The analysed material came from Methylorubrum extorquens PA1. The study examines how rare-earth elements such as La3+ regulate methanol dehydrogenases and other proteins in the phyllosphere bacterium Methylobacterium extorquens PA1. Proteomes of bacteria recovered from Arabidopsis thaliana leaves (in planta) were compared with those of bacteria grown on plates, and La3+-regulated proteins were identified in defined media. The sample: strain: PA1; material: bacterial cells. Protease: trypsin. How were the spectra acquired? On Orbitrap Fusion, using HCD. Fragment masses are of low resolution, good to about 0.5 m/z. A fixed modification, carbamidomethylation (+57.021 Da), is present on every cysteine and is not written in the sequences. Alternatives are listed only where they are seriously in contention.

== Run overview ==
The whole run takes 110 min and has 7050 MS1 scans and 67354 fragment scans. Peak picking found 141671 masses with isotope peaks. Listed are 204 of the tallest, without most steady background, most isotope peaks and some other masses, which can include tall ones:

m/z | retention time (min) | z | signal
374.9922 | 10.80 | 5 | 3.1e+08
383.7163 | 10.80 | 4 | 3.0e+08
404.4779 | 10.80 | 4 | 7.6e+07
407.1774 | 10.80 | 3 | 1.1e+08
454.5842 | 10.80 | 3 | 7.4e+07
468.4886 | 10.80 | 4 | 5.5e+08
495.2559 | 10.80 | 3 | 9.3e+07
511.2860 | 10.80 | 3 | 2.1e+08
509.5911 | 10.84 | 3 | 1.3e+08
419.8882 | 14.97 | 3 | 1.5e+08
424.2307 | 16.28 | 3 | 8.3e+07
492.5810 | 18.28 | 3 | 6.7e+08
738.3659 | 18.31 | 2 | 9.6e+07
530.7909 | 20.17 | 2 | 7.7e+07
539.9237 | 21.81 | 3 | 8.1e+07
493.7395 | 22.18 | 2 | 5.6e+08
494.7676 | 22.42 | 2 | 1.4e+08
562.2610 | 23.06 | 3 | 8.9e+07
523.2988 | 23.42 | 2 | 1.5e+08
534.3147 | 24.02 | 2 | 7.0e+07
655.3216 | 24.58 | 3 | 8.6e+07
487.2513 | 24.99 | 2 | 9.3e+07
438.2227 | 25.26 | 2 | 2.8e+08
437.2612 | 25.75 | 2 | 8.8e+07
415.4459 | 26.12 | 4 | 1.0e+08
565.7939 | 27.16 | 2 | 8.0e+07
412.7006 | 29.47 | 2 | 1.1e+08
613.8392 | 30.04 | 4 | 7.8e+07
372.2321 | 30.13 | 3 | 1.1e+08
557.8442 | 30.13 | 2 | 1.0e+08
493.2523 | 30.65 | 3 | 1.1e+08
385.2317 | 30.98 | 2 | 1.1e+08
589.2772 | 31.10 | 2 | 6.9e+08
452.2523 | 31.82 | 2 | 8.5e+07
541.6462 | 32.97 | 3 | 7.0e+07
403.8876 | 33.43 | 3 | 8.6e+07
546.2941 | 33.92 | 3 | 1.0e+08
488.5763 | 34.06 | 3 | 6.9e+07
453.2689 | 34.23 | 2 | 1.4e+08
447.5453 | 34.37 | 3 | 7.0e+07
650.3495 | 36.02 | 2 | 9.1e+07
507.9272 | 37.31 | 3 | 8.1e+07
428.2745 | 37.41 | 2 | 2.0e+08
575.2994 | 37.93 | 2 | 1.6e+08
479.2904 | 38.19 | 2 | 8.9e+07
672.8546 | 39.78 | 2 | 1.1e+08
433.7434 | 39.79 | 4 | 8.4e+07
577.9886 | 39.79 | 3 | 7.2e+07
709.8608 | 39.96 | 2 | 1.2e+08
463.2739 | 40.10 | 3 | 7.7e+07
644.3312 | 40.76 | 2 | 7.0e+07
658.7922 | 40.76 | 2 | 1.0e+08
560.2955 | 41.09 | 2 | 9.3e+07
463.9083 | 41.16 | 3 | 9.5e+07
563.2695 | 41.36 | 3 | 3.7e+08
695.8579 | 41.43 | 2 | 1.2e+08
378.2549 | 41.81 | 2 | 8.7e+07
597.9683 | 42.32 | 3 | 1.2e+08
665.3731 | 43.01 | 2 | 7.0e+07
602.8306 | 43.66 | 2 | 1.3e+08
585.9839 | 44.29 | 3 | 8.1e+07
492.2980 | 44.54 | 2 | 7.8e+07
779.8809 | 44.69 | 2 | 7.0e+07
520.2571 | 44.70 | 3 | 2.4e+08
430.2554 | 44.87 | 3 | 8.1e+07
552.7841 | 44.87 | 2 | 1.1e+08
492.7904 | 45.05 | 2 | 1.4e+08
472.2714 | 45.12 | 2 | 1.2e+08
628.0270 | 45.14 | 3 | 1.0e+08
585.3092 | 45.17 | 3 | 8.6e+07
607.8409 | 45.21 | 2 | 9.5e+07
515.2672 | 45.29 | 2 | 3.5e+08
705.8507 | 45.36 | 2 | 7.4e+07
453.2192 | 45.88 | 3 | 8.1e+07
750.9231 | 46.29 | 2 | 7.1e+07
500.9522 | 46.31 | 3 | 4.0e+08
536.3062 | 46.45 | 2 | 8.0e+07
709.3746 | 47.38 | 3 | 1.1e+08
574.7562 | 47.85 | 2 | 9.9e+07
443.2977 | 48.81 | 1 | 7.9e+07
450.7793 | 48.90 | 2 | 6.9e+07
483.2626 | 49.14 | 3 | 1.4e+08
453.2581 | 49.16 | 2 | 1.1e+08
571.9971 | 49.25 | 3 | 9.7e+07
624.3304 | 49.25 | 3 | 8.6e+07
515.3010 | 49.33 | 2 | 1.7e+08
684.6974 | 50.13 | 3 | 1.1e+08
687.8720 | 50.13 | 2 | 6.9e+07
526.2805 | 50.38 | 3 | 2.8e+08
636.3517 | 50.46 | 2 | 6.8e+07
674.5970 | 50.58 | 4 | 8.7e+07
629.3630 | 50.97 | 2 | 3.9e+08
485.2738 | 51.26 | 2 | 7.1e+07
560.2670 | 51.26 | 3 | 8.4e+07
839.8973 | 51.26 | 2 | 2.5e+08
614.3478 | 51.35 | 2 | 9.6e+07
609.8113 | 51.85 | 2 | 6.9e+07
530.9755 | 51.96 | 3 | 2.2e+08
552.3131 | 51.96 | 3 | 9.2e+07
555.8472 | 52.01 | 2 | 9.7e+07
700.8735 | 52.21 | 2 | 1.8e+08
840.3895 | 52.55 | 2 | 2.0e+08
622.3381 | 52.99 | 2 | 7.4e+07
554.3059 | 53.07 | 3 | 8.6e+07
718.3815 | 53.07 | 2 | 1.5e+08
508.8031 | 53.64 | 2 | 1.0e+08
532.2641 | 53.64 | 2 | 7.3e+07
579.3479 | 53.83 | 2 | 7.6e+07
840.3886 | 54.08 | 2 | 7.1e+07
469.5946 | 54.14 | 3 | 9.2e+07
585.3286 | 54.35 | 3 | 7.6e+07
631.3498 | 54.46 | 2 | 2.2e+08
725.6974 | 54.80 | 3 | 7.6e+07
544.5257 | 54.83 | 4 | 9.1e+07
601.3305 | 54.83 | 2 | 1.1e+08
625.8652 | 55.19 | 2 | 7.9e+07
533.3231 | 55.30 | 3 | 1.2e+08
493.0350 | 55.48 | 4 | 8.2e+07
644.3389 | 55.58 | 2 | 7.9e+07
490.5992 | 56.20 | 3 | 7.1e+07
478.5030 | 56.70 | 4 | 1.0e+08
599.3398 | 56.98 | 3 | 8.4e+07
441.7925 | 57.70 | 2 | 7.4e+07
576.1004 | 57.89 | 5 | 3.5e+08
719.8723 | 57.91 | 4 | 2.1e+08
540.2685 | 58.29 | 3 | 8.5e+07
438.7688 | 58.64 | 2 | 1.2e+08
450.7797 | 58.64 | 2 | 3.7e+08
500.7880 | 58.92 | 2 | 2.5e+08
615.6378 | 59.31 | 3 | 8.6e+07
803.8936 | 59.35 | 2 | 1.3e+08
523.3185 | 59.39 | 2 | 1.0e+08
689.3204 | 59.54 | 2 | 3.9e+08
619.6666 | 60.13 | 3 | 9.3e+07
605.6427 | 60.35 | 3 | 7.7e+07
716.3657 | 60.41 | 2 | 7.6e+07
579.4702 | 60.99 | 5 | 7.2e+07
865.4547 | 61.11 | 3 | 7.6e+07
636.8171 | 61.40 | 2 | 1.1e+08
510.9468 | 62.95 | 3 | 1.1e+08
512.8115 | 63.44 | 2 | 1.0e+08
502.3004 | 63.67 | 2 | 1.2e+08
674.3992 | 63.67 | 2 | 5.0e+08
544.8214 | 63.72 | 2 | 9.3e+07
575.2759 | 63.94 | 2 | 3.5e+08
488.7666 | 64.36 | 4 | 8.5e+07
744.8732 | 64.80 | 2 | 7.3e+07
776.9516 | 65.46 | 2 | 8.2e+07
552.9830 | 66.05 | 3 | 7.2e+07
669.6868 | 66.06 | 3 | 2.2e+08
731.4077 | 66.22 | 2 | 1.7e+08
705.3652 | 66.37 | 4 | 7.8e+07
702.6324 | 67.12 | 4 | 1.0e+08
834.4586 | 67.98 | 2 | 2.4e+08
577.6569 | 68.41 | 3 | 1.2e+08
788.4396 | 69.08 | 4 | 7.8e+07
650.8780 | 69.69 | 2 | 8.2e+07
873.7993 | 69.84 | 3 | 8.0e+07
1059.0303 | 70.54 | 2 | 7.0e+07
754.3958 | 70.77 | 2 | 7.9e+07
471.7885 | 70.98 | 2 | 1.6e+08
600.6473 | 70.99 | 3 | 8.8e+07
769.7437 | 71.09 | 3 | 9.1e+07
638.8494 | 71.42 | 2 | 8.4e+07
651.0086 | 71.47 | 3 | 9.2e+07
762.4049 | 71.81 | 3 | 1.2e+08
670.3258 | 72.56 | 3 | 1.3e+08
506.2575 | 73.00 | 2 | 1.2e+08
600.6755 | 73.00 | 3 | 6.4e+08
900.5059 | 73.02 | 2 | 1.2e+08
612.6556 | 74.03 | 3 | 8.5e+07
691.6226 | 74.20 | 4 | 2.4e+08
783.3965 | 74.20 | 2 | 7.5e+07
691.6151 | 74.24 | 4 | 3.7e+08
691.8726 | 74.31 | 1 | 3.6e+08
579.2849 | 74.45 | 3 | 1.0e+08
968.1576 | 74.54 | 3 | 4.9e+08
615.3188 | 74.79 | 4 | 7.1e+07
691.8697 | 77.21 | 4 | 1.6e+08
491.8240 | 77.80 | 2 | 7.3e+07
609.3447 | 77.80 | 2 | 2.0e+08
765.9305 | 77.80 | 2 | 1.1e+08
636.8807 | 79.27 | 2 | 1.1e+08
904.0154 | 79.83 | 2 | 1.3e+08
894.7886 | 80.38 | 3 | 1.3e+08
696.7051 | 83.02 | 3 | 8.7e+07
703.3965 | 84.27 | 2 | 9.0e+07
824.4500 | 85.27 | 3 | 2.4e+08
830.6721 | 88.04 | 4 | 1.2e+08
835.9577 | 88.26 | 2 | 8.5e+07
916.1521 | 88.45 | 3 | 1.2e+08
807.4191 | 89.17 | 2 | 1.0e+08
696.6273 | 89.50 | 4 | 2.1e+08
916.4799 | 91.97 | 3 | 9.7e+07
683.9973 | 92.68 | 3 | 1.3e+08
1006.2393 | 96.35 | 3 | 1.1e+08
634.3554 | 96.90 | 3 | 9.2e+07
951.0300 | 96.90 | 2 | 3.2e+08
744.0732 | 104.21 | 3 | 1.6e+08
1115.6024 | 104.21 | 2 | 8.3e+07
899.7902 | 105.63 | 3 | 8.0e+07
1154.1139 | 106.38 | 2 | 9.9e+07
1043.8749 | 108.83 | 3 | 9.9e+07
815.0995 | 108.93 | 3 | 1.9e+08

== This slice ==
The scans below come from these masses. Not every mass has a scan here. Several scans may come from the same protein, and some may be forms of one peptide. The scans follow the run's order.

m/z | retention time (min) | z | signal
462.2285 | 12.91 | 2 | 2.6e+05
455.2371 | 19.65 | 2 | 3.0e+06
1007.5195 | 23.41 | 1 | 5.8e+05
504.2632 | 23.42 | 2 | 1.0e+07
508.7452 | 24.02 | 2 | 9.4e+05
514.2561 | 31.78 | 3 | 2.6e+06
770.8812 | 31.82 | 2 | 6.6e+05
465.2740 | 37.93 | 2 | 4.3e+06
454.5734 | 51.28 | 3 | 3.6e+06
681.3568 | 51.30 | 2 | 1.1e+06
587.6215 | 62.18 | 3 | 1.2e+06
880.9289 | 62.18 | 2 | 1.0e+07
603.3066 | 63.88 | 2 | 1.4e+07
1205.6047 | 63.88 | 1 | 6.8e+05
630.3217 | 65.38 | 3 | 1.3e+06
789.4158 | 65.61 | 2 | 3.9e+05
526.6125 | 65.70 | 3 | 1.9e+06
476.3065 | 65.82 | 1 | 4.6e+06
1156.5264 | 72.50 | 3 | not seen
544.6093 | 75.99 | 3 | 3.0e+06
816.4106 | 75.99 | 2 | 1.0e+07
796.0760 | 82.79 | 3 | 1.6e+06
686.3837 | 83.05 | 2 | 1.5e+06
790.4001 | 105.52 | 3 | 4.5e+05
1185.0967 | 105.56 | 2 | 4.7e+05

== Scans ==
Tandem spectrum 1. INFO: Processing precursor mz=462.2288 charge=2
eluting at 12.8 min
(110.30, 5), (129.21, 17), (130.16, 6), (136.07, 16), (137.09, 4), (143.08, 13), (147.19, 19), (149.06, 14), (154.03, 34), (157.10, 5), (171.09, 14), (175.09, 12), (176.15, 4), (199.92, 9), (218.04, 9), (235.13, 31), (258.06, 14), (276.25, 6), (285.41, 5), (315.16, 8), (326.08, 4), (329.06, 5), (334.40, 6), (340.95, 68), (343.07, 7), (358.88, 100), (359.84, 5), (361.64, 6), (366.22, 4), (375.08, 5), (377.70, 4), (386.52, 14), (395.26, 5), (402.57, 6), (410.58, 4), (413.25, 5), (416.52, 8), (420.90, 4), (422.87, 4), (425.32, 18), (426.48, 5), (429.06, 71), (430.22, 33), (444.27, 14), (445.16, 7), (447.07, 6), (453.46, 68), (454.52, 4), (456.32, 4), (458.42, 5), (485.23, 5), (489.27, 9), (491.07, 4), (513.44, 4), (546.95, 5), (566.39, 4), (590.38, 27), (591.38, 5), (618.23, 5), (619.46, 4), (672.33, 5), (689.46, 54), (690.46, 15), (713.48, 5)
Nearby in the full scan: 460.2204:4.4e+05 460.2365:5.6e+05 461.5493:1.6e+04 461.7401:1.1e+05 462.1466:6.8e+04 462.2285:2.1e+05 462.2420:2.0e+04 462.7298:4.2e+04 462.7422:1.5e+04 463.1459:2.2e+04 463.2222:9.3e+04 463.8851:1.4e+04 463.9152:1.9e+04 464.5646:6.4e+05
Labelled peaks:
453.46: precursor-H2O(2+)
689.46: y6
235.13: b2
590.38: y5
147.19: y1
129.21: y1-H2O
690.46: y6 13C
489.27: y4
276.25: y2
591.38: y5 13C
Assignment: SM(ox)VTNVEK
Estimated confidence: 0.99
Close rivals: nothing close
Protein: Ribosome-recycling factor (frr, A9W4H6, Methylorubrum extorquens)

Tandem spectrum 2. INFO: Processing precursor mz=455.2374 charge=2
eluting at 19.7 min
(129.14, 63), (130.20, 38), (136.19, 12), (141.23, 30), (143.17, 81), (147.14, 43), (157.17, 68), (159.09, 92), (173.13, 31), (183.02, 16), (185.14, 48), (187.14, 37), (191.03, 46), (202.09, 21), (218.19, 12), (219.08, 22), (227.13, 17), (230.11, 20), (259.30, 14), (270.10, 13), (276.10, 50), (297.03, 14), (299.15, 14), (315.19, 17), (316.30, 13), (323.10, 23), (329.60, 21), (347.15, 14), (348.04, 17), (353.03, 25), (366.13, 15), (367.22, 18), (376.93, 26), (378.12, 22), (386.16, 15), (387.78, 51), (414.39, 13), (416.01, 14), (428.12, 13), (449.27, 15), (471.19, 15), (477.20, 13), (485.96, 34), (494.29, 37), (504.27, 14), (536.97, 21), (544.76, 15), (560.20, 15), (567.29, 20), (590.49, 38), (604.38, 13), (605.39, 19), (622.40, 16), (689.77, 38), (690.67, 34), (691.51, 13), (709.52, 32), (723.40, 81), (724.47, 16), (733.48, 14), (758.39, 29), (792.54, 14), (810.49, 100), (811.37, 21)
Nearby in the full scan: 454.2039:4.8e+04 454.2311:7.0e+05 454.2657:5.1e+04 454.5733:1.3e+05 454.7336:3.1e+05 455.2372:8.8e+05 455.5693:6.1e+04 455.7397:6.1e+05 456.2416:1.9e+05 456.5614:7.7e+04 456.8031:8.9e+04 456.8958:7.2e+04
Labelled peaks:
810.49: y7
159.09: a2
723.40: y6
129.14: y1-H2O
276.10: y2
147.14: y1
494.29: y4
187.14: b2
811.37: y7 13C
724.47: y6 13C
622.40: y5
347.15: y3
604.38: y5-H2O
270.10: b3-H2O
Assignment: VSTQFAEK
Estimated confidence: 0.99
Close rivals: nothing close
Protein: Uncharacterized protein (TK0001_5286, A0A2N9AX07, Methylorubrum extorquens)

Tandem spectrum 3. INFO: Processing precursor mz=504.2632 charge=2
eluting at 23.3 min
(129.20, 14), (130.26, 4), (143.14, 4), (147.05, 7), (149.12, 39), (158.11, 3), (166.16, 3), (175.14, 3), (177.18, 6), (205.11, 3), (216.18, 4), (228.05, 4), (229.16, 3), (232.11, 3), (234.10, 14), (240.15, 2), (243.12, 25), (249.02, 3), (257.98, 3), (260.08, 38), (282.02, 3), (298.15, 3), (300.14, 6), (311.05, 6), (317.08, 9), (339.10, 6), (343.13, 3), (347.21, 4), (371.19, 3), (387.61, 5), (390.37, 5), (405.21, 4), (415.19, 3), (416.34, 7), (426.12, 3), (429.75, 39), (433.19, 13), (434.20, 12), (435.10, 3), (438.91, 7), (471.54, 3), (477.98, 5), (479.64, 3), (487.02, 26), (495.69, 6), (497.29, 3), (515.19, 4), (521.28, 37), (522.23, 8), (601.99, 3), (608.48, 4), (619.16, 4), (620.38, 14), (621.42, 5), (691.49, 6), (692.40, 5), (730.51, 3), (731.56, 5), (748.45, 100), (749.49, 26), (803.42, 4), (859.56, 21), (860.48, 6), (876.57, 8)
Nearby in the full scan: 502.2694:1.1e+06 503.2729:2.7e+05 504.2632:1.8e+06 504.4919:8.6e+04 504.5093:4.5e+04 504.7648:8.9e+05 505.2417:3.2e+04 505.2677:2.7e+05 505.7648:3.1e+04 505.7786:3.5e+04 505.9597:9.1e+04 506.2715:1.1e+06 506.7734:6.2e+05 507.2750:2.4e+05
Labelled peaks:
748.45: y8
429.75: y9-H2O(2+)
260.08: b2
521.28: y5
749.49: y8 13C
243.12: b2-NH3
620.38: y6
129.20: y1-H2O
234.10: y2
434.20: y4
317.08: b3
522.23: y5 13C
147.05: y1
300.14: b3-NH3
621.42: y6 13C
347.21: y3
216.18: y2-H2O
232.11: a2
435.10: y4 13C
371.19: b4-NH3
Assignment: MQGAVSSLSK
Estimated confidence: 0.99
Close rivals: nothing close
Protein: Ribosome-recycling factor (frr, A9W4H6, Methylorubrum extorquens)

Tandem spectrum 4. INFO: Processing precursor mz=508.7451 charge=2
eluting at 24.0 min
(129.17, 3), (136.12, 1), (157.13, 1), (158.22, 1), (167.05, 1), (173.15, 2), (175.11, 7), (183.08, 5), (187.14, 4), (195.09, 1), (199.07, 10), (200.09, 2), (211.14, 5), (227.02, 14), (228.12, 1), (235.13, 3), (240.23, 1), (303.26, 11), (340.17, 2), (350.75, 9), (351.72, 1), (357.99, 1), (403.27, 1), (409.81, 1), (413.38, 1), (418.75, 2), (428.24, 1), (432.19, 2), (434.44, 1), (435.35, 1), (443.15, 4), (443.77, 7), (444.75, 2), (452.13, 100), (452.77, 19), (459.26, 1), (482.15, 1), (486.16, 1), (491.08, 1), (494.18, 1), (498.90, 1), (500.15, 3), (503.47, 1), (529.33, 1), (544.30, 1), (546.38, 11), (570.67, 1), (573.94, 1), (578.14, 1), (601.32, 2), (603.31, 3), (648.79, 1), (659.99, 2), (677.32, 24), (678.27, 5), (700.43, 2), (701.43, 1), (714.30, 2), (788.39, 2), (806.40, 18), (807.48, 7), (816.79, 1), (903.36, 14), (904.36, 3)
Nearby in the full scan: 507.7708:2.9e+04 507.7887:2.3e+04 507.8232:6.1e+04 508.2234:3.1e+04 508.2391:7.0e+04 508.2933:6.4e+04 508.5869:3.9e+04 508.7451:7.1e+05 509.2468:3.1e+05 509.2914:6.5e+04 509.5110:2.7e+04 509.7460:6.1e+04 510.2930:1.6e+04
Labelled peaks:
452.13: y7(2+)
677.32: y5
806.40: y6
903.36: y7
303.26: y2
546.38: y4
807.48: y6 13C
175.11: y1
183.08: a2
678.27: y5 13C
211.14: b2
904.36: y7 13C
432.19: y3
340.17: b3
Assignment: IPEMNEQR
Estimated confidence: 0.99
Close rivals: nothing close
Protein: Ribosome-recycling factor (frr, A9W4H6, Methylorubrum extorquens)

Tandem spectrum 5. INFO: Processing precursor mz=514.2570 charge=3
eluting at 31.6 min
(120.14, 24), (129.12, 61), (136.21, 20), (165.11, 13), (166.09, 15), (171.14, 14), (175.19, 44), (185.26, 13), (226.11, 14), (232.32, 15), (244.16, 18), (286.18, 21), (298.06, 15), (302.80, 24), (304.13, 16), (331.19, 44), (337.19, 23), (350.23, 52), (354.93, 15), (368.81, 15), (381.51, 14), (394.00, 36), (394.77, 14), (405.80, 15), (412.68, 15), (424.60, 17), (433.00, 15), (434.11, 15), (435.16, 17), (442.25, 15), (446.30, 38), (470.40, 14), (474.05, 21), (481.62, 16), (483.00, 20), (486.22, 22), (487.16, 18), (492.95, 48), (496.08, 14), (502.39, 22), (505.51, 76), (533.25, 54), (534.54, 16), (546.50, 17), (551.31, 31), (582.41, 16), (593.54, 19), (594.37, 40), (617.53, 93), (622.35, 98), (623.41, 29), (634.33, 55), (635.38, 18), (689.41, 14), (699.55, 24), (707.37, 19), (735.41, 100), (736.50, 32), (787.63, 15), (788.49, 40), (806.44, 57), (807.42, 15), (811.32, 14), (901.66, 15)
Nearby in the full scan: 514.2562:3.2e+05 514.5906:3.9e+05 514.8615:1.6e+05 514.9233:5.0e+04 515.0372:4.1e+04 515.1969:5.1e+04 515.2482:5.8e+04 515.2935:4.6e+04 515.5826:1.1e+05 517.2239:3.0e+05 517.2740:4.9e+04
Labelled peaks:
735.41: y7 or b6
622.35: b5
129.12: a1
806.44: y8 or b7
634.33: y6
533.25: y5
175.19: y1
331.19: y3
446.30: y4
551.31: b4
623.41: b5 13C
120.14: imm. F
286.18: b2-H2O
707.37: a6
635.38: y6 13C
304.13: b2
496.08: y10(2+) or b9-H2O(2+)
Assignment: RFCSALATTSDGVR
Estimated confidence: 0.99
Close rivals: nothing close
Protein: Uncharacterized protein (TK0001_5286, A0A2N9AX07, Methylorubrum extorquens)

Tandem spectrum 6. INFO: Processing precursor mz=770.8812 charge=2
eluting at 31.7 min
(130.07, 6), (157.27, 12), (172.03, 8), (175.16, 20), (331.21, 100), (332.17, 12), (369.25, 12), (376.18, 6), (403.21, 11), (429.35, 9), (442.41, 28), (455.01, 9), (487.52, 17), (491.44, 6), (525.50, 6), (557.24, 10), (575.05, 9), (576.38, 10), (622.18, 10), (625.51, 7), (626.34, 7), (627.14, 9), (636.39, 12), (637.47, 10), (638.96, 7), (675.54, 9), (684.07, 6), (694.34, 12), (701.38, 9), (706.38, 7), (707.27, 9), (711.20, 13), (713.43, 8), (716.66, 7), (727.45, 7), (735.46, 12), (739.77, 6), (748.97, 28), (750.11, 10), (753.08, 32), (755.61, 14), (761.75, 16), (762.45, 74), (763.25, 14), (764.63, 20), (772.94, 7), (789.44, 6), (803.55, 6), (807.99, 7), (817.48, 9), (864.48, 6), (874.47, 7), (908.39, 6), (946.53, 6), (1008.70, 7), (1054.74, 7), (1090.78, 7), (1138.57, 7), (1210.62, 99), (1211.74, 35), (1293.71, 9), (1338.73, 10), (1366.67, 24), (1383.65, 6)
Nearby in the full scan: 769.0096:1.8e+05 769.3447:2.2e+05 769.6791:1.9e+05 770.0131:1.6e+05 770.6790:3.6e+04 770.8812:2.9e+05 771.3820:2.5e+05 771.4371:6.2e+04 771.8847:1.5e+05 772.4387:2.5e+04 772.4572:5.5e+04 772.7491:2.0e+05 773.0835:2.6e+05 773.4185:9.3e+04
Same neutral mass as scan 5, in a different charge state and at about the same time. Recurring here: scan 5's b5, y1 and y3.
Labelled peaks:
331.21: y3
1210.62: b11
1211.74: b11 13C
1366.67: b13
175.16: y1
761.75: precursor-H2O(2+)
735.46: b6 or y7
622.18: b5
1338.73: a13
1008.70: b9
Assignment: RFCSALATTSDGVR
Estimated confidence: 0.90
Close rivals: nothing close
Protein: Uncharacterized protein (TK0001_5286, A0A2N9AX07, Methylorubrum extorquens)

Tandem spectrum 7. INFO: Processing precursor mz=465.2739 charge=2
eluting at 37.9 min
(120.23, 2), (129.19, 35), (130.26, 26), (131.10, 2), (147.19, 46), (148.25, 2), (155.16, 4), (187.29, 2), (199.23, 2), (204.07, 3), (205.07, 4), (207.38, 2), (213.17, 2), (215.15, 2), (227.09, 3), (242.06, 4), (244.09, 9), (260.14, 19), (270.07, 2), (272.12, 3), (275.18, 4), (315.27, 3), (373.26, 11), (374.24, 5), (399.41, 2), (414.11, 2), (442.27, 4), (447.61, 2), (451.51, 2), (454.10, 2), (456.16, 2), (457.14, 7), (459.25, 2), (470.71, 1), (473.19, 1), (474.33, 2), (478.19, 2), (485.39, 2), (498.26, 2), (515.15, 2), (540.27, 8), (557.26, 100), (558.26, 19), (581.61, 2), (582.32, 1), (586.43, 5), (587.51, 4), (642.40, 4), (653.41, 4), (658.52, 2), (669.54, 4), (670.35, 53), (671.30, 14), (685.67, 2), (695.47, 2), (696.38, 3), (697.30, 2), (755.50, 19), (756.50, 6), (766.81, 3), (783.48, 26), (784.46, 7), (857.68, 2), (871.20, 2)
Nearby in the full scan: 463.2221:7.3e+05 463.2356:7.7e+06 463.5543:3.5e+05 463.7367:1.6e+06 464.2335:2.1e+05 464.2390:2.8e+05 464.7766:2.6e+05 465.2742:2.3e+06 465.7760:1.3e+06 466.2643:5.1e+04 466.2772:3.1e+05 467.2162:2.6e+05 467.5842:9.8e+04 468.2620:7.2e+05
Labelled peaks:
557.26: b5
670.35: b6
147.19: y1
129.19: a1
783.48: b7
755.50: y7-H2O or a7
260.14: y2
558.26: b5 13C
671.30: b6 13C
373.26: y3
244.09: a2
540.27: b5-NH3
784.46: b7 13C
642.40: a6
653.41: b6-NH3
442.27: b4
272.12: b2
658.52: y6
Assignment: RDGLDILK
Estimated confidence: 0.99
Close rivals: nothing close
Protein: Ribosome-recycling factor (frr, A9W4H6, Methylorubrum extorquens)

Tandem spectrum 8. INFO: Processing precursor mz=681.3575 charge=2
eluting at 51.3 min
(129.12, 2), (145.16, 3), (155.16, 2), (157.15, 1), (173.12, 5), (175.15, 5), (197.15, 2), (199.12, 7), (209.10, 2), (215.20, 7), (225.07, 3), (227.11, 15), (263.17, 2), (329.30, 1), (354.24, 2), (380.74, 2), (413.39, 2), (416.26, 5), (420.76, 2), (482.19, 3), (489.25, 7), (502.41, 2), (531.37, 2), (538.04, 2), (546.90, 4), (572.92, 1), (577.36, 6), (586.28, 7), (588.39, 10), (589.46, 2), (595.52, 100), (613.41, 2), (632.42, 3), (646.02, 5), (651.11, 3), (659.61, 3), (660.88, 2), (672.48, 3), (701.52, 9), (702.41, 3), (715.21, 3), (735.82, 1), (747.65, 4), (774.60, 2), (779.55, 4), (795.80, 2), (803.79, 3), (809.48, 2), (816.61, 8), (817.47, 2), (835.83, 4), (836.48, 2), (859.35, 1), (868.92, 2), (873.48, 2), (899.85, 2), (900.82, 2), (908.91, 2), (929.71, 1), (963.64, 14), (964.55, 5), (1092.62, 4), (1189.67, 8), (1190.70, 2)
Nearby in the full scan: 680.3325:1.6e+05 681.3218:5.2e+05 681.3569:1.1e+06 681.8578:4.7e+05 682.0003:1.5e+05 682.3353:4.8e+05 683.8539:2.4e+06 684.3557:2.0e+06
Labelled peaks:
595.52: y10(2+)
963.64: y8
588.39: y5
701.52: y6
1189.67: y10
816.61: y7
173.12: b2
175.15: y1
964.55: y8 13C
416.26: y3
646.02: y11(2+)
1092.62: y9
546.90: y9(2+)
702.41: y6 13C
672.48: precursor-H2O(2+)
145.16: a2
589.46: y5 13C
1190.70: y10 13C
155.16: b2-H2O
531.37: y4
817.47: y7 13C
Assignment: ATPEFDLGDIKR
Estimated confidence: 0.99
Close rivals: nothing close
Protein: Ribosome-recycling factor (frr, A9W4H6, Methylorubrum extorquens)

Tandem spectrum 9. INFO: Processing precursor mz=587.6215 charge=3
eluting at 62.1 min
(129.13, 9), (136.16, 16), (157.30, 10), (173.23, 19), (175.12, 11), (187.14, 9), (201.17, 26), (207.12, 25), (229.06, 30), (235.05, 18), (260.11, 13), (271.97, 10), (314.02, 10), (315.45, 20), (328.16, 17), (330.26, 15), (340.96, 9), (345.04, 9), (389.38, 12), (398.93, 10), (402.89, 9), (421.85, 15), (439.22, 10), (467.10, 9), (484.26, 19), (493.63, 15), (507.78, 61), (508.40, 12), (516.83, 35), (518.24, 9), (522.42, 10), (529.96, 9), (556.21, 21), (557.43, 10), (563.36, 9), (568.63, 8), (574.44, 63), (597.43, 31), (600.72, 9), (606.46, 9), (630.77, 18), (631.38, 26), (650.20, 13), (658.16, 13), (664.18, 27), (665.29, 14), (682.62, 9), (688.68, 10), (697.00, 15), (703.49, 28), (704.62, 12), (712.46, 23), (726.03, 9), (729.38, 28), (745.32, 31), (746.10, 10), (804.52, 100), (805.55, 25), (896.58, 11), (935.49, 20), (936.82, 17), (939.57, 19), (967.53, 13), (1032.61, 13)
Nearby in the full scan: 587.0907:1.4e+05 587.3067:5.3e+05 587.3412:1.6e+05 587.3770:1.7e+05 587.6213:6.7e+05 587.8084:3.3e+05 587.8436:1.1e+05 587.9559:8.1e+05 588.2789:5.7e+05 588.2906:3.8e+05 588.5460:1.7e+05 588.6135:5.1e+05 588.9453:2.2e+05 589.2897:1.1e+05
Labelled peaks:
804.52: y7
574.44: y5
507.78: y9-H2O(2+)
516.83: y9(2+)
597.43: b6-H2O
703.49: y6
729.38: b7
805.55: y7 13C
935.49: y8
484.26: b5-H2O
1032.61: y9
389.38: y3
704.62: y6 13C
175.12: y1
529.96: b10(2+)
402.89: y7(2+)
Assignment: ESDLGLNPMTEGQTIR
Estimated confidence: 0.99
Close rivals: nothing close
Protein: Ribosome-recycling factor (frr, A9W4H6, Methylorubrum extorquens)

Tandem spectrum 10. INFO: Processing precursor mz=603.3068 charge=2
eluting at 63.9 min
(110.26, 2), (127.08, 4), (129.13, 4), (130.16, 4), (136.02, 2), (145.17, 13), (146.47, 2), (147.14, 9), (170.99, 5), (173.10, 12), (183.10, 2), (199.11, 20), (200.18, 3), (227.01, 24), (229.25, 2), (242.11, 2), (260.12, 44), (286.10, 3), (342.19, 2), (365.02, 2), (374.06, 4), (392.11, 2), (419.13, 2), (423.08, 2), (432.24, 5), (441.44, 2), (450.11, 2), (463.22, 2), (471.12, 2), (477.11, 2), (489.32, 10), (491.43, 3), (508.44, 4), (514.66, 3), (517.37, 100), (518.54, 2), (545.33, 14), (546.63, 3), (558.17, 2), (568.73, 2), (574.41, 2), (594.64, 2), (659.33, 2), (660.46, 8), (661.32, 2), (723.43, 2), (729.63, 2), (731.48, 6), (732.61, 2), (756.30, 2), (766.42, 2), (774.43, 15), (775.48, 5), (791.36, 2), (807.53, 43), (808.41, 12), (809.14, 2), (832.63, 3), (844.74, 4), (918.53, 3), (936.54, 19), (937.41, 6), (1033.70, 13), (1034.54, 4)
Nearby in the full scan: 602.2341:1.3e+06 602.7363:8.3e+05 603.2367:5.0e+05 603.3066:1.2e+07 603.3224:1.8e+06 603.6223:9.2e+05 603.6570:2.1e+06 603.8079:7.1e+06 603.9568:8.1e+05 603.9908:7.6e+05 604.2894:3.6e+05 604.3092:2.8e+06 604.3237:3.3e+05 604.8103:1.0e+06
Relative to scan 8, this peptide measures about 156.10 Da lighter. Recurring here: that scan's b2. Shifted by that mass: that scan's y3 to 260.12 (y2 here), y5 to 432.24 (y4 here), y6 to 545.33 (y5 here), y7 to 660.46 (y6 here), y8 to 807.53 (y7 here).
Labelled peaks:
517.37: y9(2+)
260.12: y2
807.53: y7
936.54: y8
774.43: b7
545.33: y5
1033.70: y9
145.17: a2
808.41: y7 13C
173.10: b2
147.14: y1
660.46: y6
937.41: y8 13C
432.24: y4
775.48: b7 13C
130.16: y1-NH3
129.13: y1-H2O
1034.54: y9 13C
756.30: b7-H2O
661.32: b6
Assignment: ATPEFDLGDIK
Estimated confidence: 0.99
Close rivals: nothing close
Protein: Ribosome-recycling factor (frr, A9W4H6, Methylorubrum extorquens)

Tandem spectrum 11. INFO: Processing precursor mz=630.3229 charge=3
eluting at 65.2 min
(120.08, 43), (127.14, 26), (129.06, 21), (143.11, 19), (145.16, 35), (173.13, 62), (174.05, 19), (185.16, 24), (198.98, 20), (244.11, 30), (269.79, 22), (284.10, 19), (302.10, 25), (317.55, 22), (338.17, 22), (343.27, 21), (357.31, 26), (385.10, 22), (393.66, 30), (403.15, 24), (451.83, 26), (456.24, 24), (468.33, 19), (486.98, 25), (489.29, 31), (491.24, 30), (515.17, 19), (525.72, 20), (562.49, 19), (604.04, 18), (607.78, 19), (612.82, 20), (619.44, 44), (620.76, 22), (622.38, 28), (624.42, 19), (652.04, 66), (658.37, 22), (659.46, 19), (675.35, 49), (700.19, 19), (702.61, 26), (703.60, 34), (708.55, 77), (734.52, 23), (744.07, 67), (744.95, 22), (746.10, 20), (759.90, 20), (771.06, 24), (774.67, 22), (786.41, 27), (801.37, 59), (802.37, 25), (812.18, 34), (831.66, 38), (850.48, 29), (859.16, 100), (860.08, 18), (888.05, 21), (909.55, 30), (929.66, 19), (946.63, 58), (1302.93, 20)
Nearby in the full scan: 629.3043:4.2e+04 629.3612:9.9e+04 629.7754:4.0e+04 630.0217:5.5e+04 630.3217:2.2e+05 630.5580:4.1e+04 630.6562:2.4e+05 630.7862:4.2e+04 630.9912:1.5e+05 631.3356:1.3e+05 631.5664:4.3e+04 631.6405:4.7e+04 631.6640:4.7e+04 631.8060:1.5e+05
Labelled peaks:
859.16: y16(2+)
708.55: y13(2+)
744.07: y14(2+)
652.04: y12(2+)
173.13: b2
801.37: y15(2+)
946.63: y9
675.35: y6
831.66: y8
145.16: a2
909.55: y17(2+)
491.24: y4
403.15: b4
456.24: b5-H2O
734.52: b15-H2O(2+)
774.67: y7
658.37: y6-NH3
385.10: b4-H2O
129.06: y1-H2O
624.42: precursor-H2O(3+)
700.19: b14(2+) or y13-NH3(2+)
607.78: b12(2+)
562.49: y5
Assignment: ATDDAINEIDGVLASKEK
Estimated confidence: 0.99
Close rivals: nothing close
Protein: Ribosome-recycling factor (frr, A9W4H6, Methylorubrum extorquens)

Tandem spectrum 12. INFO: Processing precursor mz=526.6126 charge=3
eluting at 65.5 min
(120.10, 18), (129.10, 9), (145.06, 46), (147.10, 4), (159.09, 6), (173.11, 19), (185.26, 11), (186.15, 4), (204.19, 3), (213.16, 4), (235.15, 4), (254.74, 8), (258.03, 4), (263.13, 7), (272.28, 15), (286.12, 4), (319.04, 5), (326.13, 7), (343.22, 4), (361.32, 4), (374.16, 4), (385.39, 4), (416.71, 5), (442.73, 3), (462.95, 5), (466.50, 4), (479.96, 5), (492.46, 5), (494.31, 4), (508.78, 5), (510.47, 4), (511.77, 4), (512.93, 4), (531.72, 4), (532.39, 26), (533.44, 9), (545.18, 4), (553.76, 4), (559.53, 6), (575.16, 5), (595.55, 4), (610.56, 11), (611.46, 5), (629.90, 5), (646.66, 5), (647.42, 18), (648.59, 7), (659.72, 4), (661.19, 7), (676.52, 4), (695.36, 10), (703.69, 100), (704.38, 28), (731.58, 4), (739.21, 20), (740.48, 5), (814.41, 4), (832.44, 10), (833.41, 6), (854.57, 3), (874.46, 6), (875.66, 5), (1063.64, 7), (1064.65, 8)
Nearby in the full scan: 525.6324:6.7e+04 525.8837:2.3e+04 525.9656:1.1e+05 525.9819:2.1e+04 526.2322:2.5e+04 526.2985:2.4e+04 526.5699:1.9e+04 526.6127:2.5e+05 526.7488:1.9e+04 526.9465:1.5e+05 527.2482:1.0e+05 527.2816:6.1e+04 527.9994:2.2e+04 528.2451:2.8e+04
Labelled peaks:
703.69: y11(2+)
145.06: a2
532.39: y4
739.21: y12(2+)
173.11: b2
120.10: imm. F
647.42: y5
272.28: y2
610.56: y10(2+)
832.44: b7
533.44: y4 13C
1063.64: y9
648.59: y5 13C
159.09: imm. W
833.41: b7 13C
385.39: y3
814.41: b7-H2O
Assignment: TAWRPYGVDFIPR
Estimated confidence: 0.99
Close rivals: nothing close
Protein: Uncharacterized protein (TK0001_5286, A0A2N9AX07, Methylorubrum extorquens)

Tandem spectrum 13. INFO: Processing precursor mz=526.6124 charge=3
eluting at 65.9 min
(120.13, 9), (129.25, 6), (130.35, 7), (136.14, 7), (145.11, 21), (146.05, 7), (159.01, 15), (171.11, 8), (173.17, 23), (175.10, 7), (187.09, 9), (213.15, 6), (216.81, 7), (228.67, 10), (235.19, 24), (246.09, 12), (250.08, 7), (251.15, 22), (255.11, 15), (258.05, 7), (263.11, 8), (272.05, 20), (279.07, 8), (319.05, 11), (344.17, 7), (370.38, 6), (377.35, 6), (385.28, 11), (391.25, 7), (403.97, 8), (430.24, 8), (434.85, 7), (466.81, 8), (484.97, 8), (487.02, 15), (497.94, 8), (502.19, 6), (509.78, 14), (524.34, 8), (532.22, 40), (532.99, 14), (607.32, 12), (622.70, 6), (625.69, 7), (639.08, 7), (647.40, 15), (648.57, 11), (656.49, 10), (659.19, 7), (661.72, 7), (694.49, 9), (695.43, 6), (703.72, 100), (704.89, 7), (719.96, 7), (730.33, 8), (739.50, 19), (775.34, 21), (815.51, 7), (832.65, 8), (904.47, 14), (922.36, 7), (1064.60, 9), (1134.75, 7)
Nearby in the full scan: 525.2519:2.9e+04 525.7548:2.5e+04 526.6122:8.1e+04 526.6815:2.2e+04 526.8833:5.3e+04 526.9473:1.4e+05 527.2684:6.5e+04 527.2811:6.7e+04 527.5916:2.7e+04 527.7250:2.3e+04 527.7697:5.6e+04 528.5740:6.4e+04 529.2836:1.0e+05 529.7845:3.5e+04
The same precursor as scan 12 and at about the same time. Recurring here: that scan's b2, y2, y3, y5 and y11(2+).
Labelled peaks:
703.72: y11(2+)
532.22: y4 or y9(2+)
173.17: b2
775.34: b6
145.11: a2
272.05: y2
647.40: y5
255.11: y2-NH3
159.01: imm. W
385.28: y3
120.13: imm. F
175.10: y1
136.14: imm. Y
Assignment: TAWRPYGVDFIPR
Estimated confidence: 0.99
Close rivals: nothing close
Protein: Uncharacterized protein (TK0001_5286, A0A2N9AX07, Methylorubrum extorquens)

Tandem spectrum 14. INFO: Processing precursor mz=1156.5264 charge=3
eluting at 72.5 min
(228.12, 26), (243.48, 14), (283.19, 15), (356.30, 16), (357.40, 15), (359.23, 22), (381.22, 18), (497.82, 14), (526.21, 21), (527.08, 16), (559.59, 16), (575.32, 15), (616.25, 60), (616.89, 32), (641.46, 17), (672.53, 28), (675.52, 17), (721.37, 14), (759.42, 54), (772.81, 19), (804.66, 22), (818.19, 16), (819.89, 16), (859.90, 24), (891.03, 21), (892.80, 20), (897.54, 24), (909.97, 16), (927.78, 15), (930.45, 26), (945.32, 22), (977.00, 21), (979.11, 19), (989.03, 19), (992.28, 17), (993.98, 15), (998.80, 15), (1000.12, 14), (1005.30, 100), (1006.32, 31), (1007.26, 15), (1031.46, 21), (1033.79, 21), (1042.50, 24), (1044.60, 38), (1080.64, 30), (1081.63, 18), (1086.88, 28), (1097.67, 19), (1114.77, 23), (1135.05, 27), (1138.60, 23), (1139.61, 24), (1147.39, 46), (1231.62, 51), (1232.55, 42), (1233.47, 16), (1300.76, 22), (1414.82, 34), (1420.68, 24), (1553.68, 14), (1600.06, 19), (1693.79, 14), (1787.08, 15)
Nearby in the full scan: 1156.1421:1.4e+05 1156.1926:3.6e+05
Labelled peaks:
616.25: y11(2+)
759.42: b7
1231.62: y11
1232.55: y11 13C
1414.82: b13
672.53: b6
283.19: b3-H2O
Assignment: SGREEISPAEEQTFPYDADIPGCQDADVLEK via the M+1 peak
Estimated confidence: 0.60
Close rivals: nothing close
Protein: Uncharacterized protein (TK0001_5286, A0A2N9AX07, Methylorubrum extorquens), if the peptide is right

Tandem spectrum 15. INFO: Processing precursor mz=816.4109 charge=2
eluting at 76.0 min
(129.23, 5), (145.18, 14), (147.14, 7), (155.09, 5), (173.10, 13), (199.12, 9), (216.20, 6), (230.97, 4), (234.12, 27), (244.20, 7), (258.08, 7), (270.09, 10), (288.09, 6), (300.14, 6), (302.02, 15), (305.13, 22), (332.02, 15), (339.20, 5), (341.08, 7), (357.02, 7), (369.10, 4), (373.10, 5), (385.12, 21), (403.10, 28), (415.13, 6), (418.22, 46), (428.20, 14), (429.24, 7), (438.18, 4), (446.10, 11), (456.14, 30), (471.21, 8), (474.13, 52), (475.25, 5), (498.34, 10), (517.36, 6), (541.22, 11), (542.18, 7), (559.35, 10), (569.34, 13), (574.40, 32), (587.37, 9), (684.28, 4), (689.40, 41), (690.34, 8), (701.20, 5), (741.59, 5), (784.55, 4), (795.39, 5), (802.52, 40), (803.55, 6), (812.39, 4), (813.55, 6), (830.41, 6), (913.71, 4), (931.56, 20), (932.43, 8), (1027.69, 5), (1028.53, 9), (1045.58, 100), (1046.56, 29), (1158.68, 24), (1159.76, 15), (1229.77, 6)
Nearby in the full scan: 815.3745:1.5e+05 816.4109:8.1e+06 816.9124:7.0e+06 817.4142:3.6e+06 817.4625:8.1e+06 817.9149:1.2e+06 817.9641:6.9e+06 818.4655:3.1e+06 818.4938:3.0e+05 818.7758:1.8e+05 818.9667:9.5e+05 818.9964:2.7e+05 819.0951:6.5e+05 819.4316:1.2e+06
Relative to scan 11, the neutral mass is about 257.14 Da lighter. Shared peaks include that scan's b2 and b4. Moved by the same mass: that scan's y4 to 234.12 (y2 here), y5 to 305.13 (y3 here), y6 to 418.22 (y4 here), y7 to 517.36 (y5 here), y8 to 574.40 (y6 here).
Labelled peaks:
1045.58: y10
474.13: b5
418.22: y4
689.40: y7
802.52: y8
574.40: y6
456.14: b5-H2O
1046.56: y10 13C
403.10: b4
234.12: y2
1158.68: y11
305.13: y3
385.12: b4-H2O
931.56: y9
1159.76: y11 13C
145.18: a2
173.10: b2
569.34: b6-H2O
270.09: b3-H2O
559.35: a6
587.37: b6
1028.53: y10-NH3
932.43: y9 13C
690.34: y7 13C
147.14: y1
1229.77: y12
288.09: b3
803.55: y8 13C
830.41: b8
216.20: y2-H2O
517.36: y5
155.09: b2-H2O
701.20: b7
1027.69: y10-H2O
475.25: b5 13C
812.39: b8-H2O
684.28: b7-NH3
784.55: y8-H2O
Assignment: ATDDAINEIDGVLASK
Estimated confidence: 0.99
Close rivals: nothing close
Protein: Ribosome-recycling factor (frr, A9W4H6, Methylorubrum extorquens)

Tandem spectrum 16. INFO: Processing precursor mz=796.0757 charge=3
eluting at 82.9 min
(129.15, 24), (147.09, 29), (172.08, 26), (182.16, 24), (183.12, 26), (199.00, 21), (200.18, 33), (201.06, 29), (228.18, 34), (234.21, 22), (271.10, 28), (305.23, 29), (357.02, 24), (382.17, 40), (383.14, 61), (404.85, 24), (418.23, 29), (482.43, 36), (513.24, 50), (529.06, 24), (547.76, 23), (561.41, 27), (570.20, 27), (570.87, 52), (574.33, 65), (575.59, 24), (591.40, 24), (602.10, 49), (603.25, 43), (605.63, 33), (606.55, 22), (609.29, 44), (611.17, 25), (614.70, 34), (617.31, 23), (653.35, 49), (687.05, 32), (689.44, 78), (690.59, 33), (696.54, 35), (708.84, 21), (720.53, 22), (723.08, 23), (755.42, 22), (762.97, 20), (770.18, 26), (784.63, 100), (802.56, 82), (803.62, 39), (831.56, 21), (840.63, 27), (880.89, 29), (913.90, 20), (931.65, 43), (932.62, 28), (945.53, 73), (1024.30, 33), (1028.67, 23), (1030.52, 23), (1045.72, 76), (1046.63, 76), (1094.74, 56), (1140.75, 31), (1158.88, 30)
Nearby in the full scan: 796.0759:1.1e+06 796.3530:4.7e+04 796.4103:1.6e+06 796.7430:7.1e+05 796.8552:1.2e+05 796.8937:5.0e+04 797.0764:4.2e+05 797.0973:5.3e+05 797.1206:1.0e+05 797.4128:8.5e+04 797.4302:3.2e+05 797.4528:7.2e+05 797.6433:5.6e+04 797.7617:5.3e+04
Against scan 15, this peptide measures about 754.40 Da heavier. Recurring here: that scan's y2, y3, y4, y6, y7, y8, y9 and y10.
Labelled peaks:
802.56: y8
689.44: y7
1045.72: y10
574.33: y6
931.65: y9
803.62: y8 13C
200.18: b2
690.59: y7 13C
305.23: y3
418.23: y4
880.89: y17(2+)
147.09: y1
932.62: y9 13C
271.10: b3
840.63: b16-H2O(2+)
183.12: b2-NH3
182.16: b2-H2O
129.15: y1-H2O
1028.67: y10-NH3
234.21: y2
755.42: b7
Assignment: QAAEVQKATDDAINEIDGVLASK
Estimated confidence: 0.99
Close rivals: nothing close
Protein: Ribosome-recycling factor (frr, A9W4H6, Methylorubrum extorquens)

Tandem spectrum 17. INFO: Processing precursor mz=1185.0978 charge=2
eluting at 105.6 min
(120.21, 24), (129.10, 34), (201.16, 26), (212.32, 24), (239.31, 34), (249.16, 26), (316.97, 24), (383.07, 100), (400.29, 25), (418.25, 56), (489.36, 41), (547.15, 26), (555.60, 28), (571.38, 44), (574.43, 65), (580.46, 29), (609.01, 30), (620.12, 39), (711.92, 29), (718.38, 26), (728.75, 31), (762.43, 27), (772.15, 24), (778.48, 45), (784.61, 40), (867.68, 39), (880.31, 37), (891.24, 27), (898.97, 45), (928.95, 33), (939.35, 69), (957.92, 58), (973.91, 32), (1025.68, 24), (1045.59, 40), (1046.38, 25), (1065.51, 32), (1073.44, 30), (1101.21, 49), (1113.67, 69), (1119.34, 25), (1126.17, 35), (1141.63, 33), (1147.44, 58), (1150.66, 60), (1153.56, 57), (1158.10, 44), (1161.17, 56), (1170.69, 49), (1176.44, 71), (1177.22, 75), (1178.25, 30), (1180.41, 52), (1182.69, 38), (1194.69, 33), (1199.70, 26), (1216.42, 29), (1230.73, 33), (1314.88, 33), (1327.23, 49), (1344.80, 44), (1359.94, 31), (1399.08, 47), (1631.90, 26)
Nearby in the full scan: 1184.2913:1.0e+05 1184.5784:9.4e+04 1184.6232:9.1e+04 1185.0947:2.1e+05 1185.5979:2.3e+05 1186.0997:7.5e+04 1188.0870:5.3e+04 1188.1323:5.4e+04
Compared with scan 16, the neutral mass is about 17.02 Da lighter. Shared peaks include scan 16's y4, y6 and y10.
Labelled peaks:
383.07: b4
1176.44: precursor-H2O(2+)
574.43: y6
418.25: y4
1344.80: y13
1045.59: y10
129.10: y1-H2O
1631.90: y16
400.29: y4-H2O
772.15: y15-H2O(2+)
1025.68: b10
Assignment: (pyro)-QAAEVQKATDDAINEIDGVLASK
Estimated confidence: 0.90
Close rivals: nothing close
Protein: Ribosome-recycling factor (frr, A9W4H6, Methylorubrum extorquens)

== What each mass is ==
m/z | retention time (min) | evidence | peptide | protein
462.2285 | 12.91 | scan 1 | SM(ox)VTNVEK | frr
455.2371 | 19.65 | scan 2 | VSTQFAEK | Uncharacterized protein (A0A2N9AX07)
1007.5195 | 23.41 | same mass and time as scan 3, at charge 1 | MQGAVSSLSK | frr
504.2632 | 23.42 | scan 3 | MQGAVSSLSK | frr
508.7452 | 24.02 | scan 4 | IPEMNEQR | frr
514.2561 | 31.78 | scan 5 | RFCSALATTSDGVR | Uncharacterized protein (A0A2N9AX07)
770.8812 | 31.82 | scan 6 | RFCSALATTSDGVR | Uncharacterized protein (A0A2N9AX07)
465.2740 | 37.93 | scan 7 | RDGLDILK | frr
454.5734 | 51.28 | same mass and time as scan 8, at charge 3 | ATPEFDLGDIKR | frr
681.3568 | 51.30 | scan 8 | ATPEFDLGDIKR | frr
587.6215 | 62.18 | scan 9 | ESDLGLNPMTEGQTIR | frr
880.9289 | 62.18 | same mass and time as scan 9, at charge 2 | ESDLGLNPMTEGQTIR | frr
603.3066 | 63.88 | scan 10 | ATPEFDLGDIK | frr
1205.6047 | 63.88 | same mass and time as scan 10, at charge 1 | ATPEFDLGDIK | frr
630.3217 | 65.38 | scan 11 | ATDDAINEIDGVLASKEK | frr
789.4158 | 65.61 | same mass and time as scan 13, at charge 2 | TAWRPYGVDFIPR | Uncharacterized protein (A0A2N9AX07)
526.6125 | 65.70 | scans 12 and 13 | TAWRPYGVDFIPR | Uncharacterized protein (A0A2N9AX07)
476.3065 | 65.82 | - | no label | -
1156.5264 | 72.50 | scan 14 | SGREEISPAEEQTFPYDADIPGCQDADVLEK via the M+1 peak (uncertain) | Uncharacterized protein (A0A2N9AX07), if the peptide is right
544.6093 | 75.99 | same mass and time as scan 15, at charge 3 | ATDDAINEIDGVLASK | frr
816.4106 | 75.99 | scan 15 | ATDDAINEIDGVLASK | frr
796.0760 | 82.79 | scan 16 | QAAEVQKATDDAINEIDGVLASK | frr
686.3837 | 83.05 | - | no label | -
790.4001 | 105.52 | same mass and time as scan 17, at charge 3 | (pyro)-QAAEVQKATDDAINEIDGVLASK | frr
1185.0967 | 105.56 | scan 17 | (pyro)-QAAEVQKATDDAINEIDGVLASK | frr

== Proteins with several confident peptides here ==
- Scans 1, 3, 4, 7, 8, 9, 10, 11, 15, 16 and 17: 10 peptides of Ribosome-recycling factor (frr, A9W4H6, Methylorubrum extorquens). These scans cover residues 2-13, 15-24, 75-82, 86-101, 104-111, 135-142 and 158-182 of its 187 residues.
- Scans 2, 5, 6, 12 and 13: 3 peptides of Uncharacterized protein (TK0001_5286, A0A2N9AX07, Methylorubrum extorquens). These scans cover residues 58-65 and 85-111 of its 155 residues. Scan 14 may belong here too.